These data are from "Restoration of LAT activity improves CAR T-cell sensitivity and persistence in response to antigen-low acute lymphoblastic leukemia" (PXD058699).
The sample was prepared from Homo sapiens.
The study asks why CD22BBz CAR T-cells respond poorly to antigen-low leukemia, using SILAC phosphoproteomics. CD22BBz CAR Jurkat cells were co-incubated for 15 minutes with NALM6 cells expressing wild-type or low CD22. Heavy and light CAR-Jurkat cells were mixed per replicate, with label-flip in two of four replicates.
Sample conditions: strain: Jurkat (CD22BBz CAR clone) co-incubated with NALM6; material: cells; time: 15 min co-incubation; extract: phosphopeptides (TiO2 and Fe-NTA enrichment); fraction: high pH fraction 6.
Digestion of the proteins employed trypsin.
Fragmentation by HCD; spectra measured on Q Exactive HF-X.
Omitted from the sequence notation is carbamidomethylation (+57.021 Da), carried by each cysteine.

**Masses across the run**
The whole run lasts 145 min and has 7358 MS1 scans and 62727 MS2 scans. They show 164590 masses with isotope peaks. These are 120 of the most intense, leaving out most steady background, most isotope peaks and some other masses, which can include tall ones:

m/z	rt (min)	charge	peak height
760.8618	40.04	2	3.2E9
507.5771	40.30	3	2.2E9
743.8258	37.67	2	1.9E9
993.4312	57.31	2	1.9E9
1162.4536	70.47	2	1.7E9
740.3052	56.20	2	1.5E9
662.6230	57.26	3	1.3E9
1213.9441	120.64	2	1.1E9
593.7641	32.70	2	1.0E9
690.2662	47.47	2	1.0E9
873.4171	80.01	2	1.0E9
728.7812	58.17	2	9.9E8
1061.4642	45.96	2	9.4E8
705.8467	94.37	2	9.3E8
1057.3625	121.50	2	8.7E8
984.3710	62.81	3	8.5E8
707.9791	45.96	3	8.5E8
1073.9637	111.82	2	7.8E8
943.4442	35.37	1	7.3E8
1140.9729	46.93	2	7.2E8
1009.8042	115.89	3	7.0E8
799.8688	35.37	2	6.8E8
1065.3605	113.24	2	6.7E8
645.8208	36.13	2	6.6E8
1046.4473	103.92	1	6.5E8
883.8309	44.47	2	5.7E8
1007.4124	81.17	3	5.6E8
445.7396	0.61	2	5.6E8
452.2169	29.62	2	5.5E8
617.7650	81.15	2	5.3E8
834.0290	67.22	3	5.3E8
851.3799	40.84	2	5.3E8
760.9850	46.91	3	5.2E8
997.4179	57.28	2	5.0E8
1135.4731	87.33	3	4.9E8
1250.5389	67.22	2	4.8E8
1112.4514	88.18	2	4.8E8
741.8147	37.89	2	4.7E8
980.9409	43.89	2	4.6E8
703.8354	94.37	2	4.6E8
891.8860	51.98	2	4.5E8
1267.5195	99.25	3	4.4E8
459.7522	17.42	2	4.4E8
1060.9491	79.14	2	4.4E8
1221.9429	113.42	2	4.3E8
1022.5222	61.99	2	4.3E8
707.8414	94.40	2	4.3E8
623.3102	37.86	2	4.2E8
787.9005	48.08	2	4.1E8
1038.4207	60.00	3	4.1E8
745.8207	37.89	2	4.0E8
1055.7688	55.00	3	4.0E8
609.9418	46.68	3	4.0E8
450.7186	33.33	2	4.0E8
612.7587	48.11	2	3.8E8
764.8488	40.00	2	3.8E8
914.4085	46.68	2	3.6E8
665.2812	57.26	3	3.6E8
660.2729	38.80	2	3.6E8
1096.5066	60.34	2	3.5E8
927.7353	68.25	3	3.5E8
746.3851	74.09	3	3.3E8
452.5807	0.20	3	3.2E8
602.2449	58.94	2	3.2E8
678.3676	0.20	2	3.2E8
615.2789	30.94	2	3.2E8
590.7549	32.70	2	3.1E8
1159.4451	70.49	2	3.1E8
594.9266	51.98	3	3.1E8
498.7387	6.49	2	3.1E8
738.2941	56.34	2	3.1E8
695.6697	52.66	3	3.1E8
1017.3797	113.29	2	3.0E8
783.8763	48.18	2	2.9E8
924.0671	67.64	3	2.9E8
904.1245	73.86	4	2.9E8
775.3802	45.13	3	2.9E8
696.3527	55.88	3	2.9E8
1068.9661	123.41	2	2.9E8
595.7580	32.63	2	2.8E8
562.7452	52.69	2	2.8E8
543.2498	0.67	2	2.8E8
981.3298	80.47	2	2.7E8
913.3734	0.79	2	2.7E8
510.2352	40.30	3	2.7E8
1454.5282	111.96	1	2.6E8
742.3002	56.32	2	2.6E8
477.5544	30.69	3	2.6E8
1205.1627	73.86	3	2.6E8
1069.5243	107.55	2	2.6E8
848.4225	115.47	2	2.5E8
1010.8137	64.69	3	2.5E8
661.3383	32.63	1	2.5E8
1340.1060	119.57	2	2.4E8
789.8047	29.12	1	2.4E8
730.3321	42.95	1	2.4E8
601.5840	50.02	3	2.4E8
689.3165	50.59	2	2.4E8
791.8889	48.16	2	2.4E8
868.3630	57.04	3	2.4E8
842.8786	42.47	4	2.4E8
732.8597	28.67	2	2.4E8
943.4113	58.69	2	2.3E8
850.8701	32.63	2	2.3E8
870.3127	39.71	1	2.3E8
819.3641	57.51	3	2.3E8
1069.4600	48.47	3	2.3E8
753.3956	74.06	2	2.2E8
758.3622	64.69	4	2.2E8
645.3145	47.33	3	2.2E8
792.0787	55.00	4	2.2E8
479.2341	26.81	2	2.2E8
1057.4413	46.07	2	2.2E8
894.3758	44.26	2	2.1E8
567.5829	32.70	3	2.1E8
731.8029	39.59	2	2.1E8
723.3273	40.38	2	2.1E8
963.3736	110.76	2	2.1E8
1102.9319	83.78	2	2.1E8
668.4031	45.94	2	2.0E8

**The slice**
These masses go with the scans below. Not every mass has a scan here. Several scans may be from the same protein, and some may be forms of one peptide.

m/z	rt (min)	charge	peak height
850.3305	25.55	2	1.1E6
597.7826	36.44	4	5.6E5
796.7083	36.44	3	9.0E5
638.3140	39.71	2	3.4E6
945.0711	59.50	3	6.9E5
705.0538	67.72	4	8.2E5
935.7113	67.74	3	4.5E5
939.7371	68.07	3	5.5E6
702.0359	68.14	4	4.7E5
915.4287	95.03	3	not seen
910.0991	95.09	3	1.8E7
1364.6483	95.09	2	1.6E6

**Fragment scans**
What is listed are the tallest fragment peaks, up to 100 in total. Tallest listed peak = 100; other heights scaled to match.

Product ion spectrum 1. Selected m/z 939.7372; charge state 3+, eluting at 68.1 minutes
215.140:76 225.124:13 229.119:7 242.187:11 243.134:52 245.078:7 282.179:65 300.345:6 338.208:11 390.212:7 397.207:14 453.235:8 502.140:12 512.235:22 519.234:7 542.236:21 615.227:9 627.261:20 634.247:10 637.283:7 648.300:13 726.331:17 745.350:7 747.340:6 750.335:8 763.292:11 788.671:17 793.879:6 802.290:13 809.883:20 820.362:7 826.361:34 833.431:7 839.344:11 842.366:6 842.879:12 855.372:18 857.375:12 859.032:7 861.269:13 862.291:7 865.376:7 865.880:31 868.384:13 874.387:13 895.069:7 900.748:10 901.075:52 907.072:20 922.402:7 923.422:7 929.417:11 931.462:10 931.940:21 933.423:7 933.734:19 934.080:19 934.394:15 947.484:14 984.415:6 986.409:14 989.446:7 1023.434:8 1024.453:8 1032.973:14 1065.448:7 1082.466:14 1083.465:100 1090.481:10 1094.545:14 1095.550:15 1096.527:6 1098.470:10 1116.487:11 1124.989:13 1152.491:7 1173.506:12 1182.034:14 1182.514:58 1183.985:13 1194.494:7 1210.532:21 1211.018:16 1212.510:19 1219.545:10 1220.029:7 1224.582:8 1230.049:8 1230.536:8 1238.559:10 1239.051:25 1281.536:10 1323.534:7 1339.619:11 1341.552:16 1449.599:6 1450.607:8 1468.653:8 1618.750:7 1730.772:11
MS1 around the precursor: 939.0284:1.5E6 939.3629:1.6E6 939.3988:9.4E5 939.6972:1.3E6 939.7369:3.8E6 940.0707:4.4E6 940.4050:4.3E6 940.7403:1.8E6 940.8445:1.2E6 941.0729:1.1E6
Best candidate: ELLDS[+79.9663]DSDK[+4.0251]PCK[+4.0251]EEPMEVDDDMK[+4.0251]
Confidence: 98%
Could also be: none
Protein: Nucleosome-remodeling factor subunit BPTF (BPTF, Q12830)
Peak assignments: a2 (215.140), b2-H2O (225.124), LD internal (229.119), b2 (243.134), y2 (282.179), b3-H2O (338.208), K[+4.0251]PC internal (390.212), y3 (397.207), b4-H2O (453.235), y4 (512.235), y9(2+) (542.236), y5 (627.261), PCK[+4.0251]EE internal (648.300), y6 (726.331), PCK[+4.0251]EEP internal (745.350), y7 (855.372), y14-NH3(2+) (857.375), y21(3+) (859.032), y14(2+) (865.880), precursor-H3PO4(3+) (907.072), y15-NH3(2+) (923.422), y15(2+) (931.940), precursor-H2O(3+) (933.734), y8 (986.409), y16(2+) (989.446), y17-NH3(2+) (1024.453), y17(2+) (1032.973), y9-H2O (1065.448), y9 (1083.465), y18(2+) (1090.481), y19-H3PO4(2+) (1124.989), y20-H3PO4(2+) (1182.514), y10-H2O (1194.494), b20(2+) (1211.018), y10 (1212.510), y21-H3PO4(2+) (1239.051), y11-H2O (1323.534), y11 (1341.552), y14 (1730.772)

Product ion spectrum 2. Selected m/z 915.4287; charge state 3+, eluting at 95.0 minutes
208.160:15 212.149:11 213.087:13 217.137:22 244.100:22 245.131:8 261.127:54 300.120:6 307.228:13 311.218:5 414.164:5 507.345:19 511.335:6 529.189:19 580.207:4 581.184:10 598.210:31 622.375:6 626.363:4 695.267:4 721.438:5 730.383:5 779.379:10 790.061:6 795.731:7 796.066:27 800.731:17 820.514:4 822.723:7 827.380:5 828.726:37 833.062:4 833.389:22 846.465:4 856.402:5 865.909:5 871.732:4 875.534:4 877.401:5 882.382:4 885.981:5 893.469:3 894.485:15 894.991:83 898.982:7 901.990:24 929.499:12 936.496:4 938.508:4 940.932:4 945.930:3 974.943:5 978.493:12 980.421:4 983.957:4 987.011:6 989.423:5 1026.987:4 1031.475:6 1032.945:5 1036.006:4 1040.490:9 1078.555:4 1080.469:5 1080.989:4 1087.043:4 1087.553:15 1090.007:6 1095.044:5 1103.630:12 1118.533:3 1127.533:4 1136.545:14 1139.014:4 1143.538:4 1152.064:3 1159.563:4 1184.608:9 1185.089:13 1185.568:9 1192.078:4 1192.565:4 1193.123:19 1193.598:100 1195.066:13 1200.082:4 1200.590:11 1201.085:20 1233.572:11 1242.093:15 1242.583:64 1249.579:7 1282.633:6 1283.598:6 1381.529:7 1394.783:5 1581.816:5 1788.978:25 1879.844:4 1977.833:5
Best candidate: IM[+15.9949]PDSNDS[+79.9663]PPAER[+6.0201]EPGEVVDSLVGK[+4.0251]
Confidence: 99%
Could also be: none
Protein: Spindlin-1 (SPIN1, Q9Y657)
Peak assignments: y2 (208.160), PD internal (213.087), b2 (261.127), PDS internal (300.120), y3 (307.228), PDSN internal (414.164), y5 (507.345), PDSND internal (529.189), y6 (622.375), y7 (721.438), y8 (820.514), y23(3+) (828.726), y16(2+) (846.465), y17-H2O(2+) (885.981), y17(2+) (894.991), y18-H3PO4(2+) (929.499), y18(2+) (978.493), y19-H3PO4(2+) (987.011), y19(2+) (1036.006), y21-H3PO4(2+) (1087.553), y11 (1103.630), y21-H2O(2+) (1127.533), y21(2+) (1136.545), y23-H3PO4(2+) (1193.598), y23-H2O(2+) (1233.572), y23(2+) (1242.583), y13 (1394.783), y17 (1788.978)

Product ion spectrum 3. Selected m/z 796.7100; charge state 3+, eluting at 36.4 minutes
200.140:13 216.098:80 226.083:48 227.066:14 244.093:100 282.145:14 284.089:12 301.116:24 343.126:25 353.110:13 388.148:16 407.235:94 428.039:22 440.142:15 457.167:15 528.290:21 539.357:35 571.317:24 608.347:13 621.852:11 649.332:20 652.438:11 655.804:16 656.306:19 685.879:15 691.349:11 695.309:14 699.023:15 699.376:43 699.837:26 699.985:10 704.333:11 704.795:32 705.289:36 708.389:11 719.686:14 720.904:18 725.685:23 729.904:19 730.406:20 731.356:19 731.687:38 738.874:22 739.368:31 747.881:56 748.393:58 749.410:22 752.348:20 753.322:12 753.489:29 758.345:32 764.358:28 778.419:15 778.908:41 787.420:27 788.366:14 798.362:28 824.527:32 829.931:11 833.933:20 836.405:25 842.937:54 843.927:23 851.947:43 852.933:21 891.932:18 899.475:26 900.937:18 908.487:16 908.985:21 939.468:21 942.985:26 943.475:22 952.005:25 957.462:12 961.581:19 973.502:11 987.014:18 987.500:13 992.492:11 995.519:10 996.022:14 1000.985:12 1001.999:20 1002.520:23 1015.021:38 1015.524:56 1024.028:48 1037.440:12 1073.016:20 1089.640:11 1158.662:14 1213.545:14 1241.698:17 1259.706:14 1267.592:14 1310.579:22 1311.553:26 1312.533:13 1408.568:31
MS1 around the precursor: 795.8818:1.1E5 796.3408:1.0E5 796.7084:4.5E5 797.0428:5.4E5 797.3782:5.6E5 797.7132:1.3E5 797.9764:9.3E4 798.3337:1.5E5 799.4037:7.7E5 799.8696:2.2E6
Best candidate: NEGSSIEDAQTS[+79.9663]QHATLK[+4.0251]PER[+6.0201]
Confidence: 90%
Could also be: NEGSSIEDAQT[+79.9663]SQHATLK[+4.0251]PER[+6.0201] 5%
These differ only in where the modification sits.
Protein: CASP8-associated protein 2 (CASP8AP2, Q9UKL3)
Peak assignments (best match): a2 (216.098), b2-H2O (226.083), b2-NH3 (227.066), b2 (244.093), b3-NH3 (284.089), b3 (301.116), b4 (388.148), y3 (407.235), b5-H2O (457.167), y4 (539.357), y5 (652.438), y13-H3PO4(2+) (729.904), y13-H3PO4(2+) isotope (730.406), y6 (753.489), y13(2+) (778.908), y14-H3PO4(2+) (787.420), y7 (824.527), y14(2+) (836.405), y15-H3PO4(2+) (851.947), y15-H2O(2+) (891.932), y15(2+) (900.937), y16-H3PO4(2+) (908.487), y16-H3PO4(2+) isotope (908.985), y17-H3PO4(2+) (952.005), y16(2+) (957.462), y8 (961.581), y17-NH3(2+) (992.492), y18-H3PO4(2+) (995.519), y18-H3PO4(2+) isotope (996.022), y17(2+) (1000.985), y19-H3PO4(2+) (1024.028), y19(2+) (1073.016), y9 (1089.640), y10-H3PO4 (1158.662), y11-H3PO4 (1259.706)

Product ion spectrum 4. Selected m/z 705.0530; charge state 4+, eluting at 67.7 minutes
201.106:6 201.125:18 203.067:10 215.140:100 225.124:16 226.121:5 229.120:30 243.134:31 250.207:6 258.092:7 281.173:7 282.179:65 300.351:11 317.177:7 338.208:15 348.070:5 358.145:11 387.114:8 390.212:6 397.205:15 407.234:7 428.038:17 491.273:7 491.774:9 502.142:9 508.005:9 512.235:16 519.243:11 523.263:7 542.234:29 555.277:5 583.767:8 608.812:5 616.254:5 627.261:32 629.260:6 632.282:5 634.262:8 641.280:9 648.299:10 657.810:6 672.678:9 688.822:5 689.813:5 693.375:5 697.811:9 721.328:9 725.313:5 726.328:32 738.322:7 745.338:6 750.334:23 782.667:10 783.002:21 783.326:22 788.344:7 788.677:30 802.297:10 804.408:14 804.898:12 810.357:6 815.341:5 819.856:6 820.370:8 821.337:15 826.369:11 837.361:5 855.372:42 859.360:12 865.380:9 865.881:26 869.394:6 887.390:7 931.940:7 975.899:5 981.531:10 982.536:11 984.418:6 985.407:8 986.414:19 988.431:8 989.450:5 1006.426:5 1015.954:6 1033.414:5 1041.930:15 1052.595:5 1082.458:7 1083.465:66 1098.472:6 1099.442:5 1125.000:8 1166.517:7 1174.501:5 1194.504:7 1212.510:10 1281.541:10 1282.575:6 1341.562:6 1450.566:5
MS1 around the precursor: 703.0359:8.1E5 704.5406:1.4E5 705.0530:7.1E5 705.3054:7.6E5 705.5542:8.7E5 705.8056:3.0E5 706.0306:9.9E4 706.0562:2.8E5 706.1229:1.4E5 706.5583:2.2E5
The same neutral mass as scan 1, in a different charge state and at about the same time. The peaks in common include scan 1's y8, y9, y9(2+), y10, y11, y14(2+), y15(2+) and y16(2+).
Best candidate: ELLDS[+79.9663]DSDK[+4.0251]PCK[+4.0251]EEPMEVDDDMK[+4.0251]
Confidence: 55%
Could also be: ELLDSDS[+79.9663]DK[+4.0251]PCK[+4.0251]EEPMEVDDDMK[+4.0251] 45%
These differ only in where the modification sits.
Protein: Nucleosome-remodeling factor subunit BPTF (BPTF, Q12830)
Peak assignments (best match): LD-CO internal (201.125), DS internal (203.067), a2 (215.140), b2-H2O (225.124), LD internal (229.120), b2 (243.134), PC internal (258.092), y2 (282.179), b3-H2O (338.208), EPM internal (358.145), K[+4.0251]PC internal (390.212), y3 (397.205), y4 (512.235), y9(2+) (542.234), y20(4+) (616.254), y5 (627.261), PCK[+4.0251]EE internal (648.299), y6 (726.328), y20(3+) (821.337), y7-H2O (837.361), y7 (855.372), b14-NH3(2+) (859.360), y14(2+) (865.881), y15(2+) (931.940), y8 (986.414), y16(2+) (989.450), y9 (1083.465), y19-H3PO4(2+) (1125.000), y10-H2O (1194.504), y10 (1212.510), y11 (1341.562)

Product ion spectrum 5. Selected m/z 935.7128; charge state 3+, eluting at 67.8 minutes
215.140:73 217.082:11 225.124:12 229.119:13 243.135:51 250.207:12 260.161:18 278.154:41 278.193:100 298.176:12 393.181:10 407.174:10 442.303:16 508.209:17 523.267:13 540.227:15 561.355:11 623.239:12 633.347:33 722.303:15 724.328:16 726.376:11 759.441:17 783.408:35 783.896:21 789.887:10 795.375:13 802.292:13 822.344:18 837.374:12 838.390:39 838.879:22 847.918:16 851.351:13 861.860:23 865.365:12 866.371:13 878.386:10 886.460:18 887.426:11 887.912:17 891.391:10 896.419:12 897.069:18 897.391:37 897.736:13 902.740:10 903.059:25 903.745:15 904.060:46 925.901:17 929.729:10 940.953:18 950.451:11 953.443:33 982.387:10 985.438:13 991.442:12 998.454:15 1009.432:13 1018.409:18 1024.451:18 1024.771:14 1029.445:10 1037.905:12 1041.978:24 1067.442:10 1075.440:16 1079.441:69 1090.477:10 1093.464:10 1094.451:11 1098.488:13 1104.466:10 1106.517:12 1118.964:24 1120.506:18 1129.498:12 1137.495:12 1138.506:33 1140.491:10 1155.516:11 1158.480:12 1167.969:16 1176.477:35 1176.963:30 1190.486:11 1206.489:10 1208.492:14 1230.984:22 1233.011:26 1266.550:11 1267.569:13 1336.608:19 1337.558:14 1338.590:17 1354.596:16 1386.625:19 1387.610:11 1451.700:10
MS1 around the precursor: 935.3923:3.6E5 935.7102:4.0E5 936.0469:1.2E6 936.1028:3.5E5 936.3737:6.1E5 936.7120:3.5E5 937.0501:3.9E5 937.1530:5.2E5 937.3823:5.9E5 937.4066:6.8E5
Best candidate: ELLDSDS[+79.9663]DKPCKEEPMEVDDDMK
Confidence: 70%
Could also be: ELLDS[+79.9663]DSDKPCKEEPMEVDDDMK 25%
These differ only in where the modification sits.
Protein: Nucleosome-remodeling factor subunit BPTF (BPTF, Q12830)
Peak assignments (best match): a2 (215.140), b2-H2O (225.124), b2 (243.135), y2 (278.154), y3 (393.181), y4 (508.209), y9(2+) (540.227), y5 (623.239), y6 (722.303), y7 (851.351), y14(2+) (861.860), precursor-H3PO4(3+) (903.059), y15(2+) (925.901), y8 (982.387), b9-H3PO4 (985.438), y18-H3PO4(2+) (1075.440), y9 (1079.441), y19-H3PO4(2+) (1118.964), y20-H3PO4(2+) (1176.477), y10-H2O (1190.486), y10 (1208.492), y21-H3PO4(2+) (1233.011)

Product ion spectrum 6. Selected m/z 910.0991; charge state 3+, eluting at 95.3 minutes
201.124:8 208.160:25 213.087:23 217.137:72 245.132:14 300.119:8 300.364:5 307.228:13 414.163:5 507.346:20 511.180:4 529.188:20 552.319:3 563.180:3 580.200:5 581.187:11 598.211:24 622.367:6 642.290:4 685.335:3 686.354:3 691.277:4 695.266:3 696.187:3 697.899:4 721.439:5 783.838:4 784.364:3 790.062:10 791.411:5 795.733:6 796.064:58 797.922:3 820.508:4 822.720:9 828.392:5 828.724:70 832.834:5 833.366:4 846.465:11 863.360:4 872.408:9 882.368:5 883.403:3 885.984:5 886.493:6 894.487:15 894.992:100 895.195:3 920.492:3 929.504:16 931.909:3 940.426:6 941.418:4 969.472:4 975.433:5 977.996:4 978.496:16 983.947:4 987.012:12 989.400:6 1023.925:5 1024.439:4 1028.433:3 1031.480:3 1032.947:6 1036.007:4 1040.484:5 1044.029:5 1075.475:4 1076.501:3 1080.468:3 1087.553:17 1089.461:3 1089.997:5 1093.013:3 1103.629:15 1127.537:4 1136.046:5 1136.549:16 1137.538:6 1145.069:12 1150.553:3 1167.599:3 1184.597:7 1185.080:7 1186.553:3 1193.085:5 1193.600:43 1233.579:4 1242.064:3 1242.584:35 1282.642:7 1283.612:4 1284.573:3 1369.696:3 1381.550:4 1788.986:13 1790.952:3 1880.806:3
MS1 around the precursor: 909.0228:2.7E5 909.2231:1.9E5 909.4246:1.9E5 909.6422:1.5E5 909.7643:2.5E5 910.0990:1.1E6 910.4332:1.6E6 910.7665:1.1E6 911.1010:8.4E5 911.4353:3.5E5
Against scan 2, the neutral mass is about 15.99 Da lighter. Recurring here: that scan's y16(2+), y17, y17(2+), y18(2+), y19(2+), y21(2+), y23(2+) and y23(3+). Moved by the same mass: scan 2's b2 to 245.132.
Best candidate: IMPDSNDS[+79.9663]PPAER[+6.0201]EPGEVVDSLVGK[+4.0251]
Confidence: 99%
Could also be: none
Protein: Spindlin-1 (SPIN1, Q9Y657)
Peak assignments: SL internal (201.124), y2 (208.160), PD internal (213.087), a2 (217.137), b2 (245.132), PDS internal (300.119), y3 (307.228), PDSN internal (414.163), y5 (507.346), PDSND internal (529.188), y11(2+) (552.319), y6 (622.367), PPAER[+6.0201]E internal (686.354), PDSNDS[+79.9663] internal (696.187), y13(2+) (697.899), y7 (721.439), y8 (820.508), y23(3+) (828.724), y16(2+) (846.465), y24(3+) (872.408), y17-H2O(2+) (885.984), y17-H2O(2+) isotope (886.493), y17(2+) (894.992), y18-H3PO4(2+) (929.504), y18(2+) (978.496), y19-H3PO4(2+) (987.012), y19(2+) (1036.007), y20-H3PO4(2+) (1044.029), y21-H3PO4(2+) (1087.553), y11 (1103.629), y21-H2O(2+) (1127.537), y21(2+) (1136.549), y22-H3PO4(2+) (1145.069), y23-H3PO4(2+) (1193.600), y23-H2O(2+) (1233.579), y23(2+) (1242.584), y17 (1788.986)

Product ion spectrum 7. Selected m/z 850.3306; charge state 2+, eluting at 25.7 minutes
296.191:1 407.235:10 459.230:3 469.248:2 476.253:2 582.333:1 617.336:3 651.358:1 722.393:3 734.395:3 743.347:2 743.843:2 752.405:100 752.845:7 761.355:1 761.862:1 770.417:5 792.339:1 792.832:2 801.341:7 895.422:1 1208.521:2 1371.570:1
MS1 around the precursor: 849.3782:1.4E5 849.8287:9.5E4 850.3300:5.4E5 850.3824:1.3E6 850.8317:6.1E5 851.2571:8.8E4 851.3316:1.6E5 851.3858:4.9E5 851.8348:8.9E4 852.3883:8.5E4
Best candidate: K[+4.0251]YES[+79.9663]DEDS[+79.9663]LGSSGR[+6.0201]
Confidence: 85%
Could also be: none
Protein: Eukaryotic elongation factor 2 kinase (EEF2K, O00418)
Peak assignments: b2 (296.191), y5 (469.248), y6 (582.333), y7-H3PO4 (651.358), precursor-H3PO4(2+) (801.341), y9-H3PO4 (895.422)

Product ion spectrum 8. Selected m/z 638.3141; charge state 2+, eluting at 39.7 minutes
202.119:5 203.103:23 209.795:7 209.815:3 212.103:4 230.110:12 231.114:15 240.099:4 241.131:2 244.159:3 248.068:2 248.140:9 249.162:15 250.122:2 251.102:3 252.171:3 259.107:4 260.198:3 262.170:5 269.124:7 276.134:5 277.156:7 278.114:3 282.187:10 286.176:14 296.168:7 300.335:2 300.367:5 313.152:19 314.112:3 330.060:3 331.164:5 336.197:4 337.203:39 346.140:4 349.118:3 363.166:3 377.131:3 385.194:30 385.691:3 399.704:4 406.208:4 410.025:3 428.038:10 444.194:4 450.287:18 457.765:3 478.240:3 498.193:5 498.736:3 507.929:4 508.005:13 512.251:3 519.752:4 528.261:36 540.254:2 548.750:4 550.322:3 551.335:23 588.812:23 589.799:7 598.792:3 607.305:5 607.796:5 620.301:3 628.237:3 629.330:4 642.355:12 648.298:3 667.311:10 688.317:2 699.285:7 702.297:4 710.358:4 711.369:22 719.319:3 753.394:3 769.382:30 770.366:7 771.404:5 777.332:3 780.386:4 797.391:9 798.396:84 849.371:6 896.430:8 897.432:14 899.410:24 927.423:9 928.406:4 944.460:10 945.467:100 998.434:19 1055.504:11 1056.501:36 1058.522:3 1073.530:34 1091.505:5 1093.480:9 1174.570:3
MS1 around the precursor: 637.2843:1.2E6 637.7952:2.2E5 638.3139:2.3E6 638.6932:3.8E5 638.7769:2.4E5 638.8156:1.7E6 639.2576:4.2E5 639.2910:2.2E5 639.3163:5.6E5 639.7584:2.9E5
Best candidate: TTQFSCTLGEK[+4.0251]
Confidence: 99%
Could also be: none
Protein: Fatty acid-binding protein 5 (FABP5, Q01469)
Peak assignments: b2 (203.103), SC internal (248.068), QF-CO internal (248.140), y2-H2O (262.170), QF internal (276.134), b3-H2O (313.152), b3 (331.164), y3 (337.203), SCT internal (349.118), QFS internal (363.166), y7(2+) (399.704), y4 (450.287), y9-H2O(2+) (528.261), y5 (551.335), y6 (711.369), y7-H2O (780.386), y7 (798.396), y8 (945.467), y9-H2O (1055.504), y9-NH3 (1056.501), y9 (1073.530), y10 (1174.570)

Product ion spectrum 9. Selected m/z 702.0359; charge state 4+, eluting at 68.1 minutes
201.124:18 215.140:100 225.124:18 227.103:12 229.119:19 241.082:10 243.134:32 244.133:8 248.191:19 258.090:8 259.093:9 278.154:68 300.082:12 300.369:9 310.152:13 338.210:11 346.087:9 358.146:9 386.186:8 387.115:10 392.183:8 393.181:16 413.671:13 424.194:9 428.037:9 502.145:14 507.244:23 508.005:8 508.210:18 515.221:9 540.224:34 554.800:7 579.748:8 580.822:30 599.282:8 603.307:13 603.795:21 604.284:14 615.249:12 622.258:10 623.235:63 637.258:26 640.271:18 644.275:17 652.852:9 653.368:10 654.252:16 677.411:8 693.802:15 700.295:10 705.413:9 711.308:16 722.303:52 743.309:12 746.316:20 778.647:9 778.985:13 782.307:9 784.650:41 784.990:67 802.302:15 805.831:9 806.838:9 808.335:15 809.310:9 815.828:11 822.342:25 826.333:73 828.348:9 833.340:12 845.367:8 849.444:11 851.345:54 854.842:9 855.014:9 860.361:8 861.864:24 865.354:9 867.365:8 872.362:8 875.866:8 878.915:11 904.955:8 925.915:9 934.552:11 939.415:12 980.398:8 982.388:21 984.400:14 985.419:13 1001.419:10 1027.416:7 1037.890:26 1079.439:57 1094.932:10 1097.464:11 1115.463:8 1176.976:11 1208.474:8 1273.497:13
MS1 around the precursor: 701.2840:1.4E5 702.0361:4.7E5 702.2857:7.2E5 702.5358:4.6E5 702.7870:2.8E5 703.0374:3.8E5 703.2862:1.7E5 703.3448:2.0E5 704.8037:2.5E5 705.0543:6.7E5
Best candidate: ELLDSDS[+79.9663]DKPCKEEPMEVDDDMK
Confidence: 50%
Could also be: ELLDS[+79.9663]DSDKPCKEEPMEVDDDMK 50%
These differ only in where the modification sits.
Protein: Nucleosome-remodeling factor subunit BPTF (BPTF, Q12830)
Peak assignments (best match): a2 (215.140), b2-H2O (225.124), b2 (243.134), y2 (278.154), b3-H2O (338.210), DDD internal (346.087), EPM internal (358.146), KPC internal (386.186), y3 (393.181), y4 (508.210), y9(2+) (540.224), y5 (623.235), PCKEE internal (644.275), y6 (722.303), y7-H2O (833.340), y7 (851.345), b14-H2O(2+) (854.842), y21(3+) (855.014), y14(2+) (861.864), y15(2+) (925.915), y8 (982.388), y9 (1079.439), y10 (1208.474), y21-NH3(2+) (1273.497)

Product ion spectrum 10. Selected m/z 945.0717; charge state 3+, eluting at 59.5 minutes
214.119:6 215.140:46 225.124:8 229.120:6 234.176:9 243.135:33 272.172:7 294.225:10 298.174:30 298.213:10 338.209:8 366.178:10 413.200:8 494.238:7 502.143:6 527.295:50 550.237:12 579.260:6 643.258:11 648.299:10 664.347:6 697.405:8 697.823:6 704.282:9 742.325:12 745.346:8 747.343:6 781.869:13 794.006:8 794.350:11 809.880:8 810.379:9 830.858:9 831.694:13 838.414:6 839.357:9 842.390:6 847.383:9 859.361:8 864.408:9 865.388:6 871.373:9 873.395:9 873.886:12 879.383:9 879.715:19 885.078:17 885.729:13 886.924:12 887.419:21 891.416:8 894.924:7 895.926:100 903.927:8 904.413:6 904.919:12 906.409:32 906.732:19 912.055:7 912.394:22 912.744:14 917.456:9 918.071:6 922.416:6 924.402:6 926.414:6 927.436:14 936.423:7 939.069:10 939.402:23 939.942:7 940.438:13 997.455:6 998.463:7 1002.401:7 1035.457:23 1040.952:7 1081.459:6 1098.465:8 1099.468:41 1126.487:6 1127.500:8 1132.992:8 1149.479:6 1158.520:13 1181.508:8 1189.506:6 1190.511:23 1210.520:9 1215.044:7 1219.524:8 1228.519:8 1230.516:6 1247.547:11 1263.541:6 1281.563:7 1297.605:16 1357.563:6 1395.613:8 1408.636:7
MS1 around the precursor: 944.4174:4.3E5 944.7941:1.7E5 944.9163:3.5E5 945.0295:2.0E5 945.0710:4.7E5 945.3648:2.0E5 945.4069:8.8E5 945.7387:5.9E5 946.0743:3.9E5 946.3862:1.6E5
Compared with scan 1, the neutral mass is about 16.00 Da heavier. The peaks in common include that scan's b2. Shifted by that mass: that scan's y2 to 298.174, y3 to 413.200, y5 to 643.258, y6 to 742.325, y7 to 871.373.
Best candidate: ELLDS[+79.9663]DSDK[+4.0251]PCK[+4.0251]EEPMEVDDDM[+15.9949]K[+4.0251]
Confidence: 60%
Could also be: ELLDSDS[+79.9663]DK[+4.0251]PCK[+4.0251]EEPMEVDDDM[+15.9949]K[+4.0251] 40%
These differ only in where the modification sits.
Protein: Nucleosome-remodeling factor subunit BPTF (BPTF, Q12830)
Peak assignments (best match): a2 (215.140), b2-H2O (225.124), y2-CH4SO (234.176), b2 (243.135), y2 (298.174), b3-H2O (338.209), y3 (413.200), y9(2+) (550.237), y5-CH4SO (579.260), y5 (643.258), PCK[+4.0251]EE internal (648.299), y6 (742.325), y12(2+) (745.346), b13-H2O(2+) (794.350), b14-NH3(2+) (859.361), y7 (871.373), y14(2+) (873.886), precursor-H3PO4(3+) (912.394), precursor-H2O(3+) (939.069), precursor-NH3(3+) (939.402), y15(2+) (939.942), y15(2+) isotope (940.438), y16(2+) (997.455), y8 (1002.401), y17(2+) (1040.952), y9-H2O (1081.459), y18(2+) (1098.465), y9 (1099.468), y19-H3PO4(2+) (1132.992), y20-H3PO4(2+) (1190.511), b21-H3PO4(2+) (1219.524), y10 (1228.519), y11 (1357.563)

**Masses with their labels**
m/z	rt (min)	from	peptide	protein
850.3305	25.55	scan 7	K[+4.0251]YES[+79.9663]DEDS[+79.9663]LGSSGR[+6.0201]	EEF2K
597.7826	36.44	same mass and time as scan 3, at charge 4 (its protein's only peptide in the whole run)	NEGSSIEDAQTS[+79.9663]QHATLK[+4.0251]PER[+6.0201] (site uncertain)	CASP8AP2 (rests on one peptide)
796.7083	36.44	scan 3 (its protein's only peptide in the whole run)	NEGSSIEDAQTS[+79.9663]QHATLK[+4.0251]PER[+6.0201] (site uncertain)	CASP8AP2 (rests on one peptide)
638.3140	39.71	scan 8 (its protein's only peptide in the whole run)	TTQFSCTLGEK[+4.0251]	FABP5 (rests on one peptide)
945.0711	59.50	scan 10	ELLDS[+79.9663]DSDK[+4.0251]PCK[+4.0251]EEPMEVDDDM[+15.9949]K[+4.0251] (site uncertain)	BPTF
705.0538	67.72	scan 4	ELLDS[+79.9663]DSDK[+4.0251]PCK[+4.0251]EEPMEVDDDMK[+4.0251] (site uncertain)	BPTF
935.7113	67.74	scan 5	ELLDSDS[+79.9663]DKPCKEEPMEVDDDMK (site uncertain)	BPTF
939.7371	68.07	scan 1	ELLDS[+79.9663]DSDK[+4.0251]PCK[+4.0251]EEPMEVDDDMK[+4.0251]	BPTF
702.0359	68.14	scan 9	ELLDSDS[+79.9663]DKPCKEEPMEVDDDMK (site uncertain)	BPTF
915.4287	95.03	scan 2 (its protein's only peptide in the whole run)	IM[+15.9949]PDSNDS[+79.9663]PPAER[+6.0201]EPGEVVDSLVGK[+4.0251]	SPIN1 (rests on one peptide)
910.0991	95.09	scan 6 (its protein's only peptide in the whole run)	IMPDSNDS[+79.9663]PPAER[+6.0201]EPGEVVDSLVGK[+4.0251]	SPIN1 (rests on one peptide)
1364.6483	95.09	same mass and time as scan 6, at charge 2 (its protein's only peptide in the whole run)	IMPDSNDS[+79.9663]PPAER[+6.0201]EPGEVVDSLVGK[+4.0251]	SPIN1 (rests on one peptide)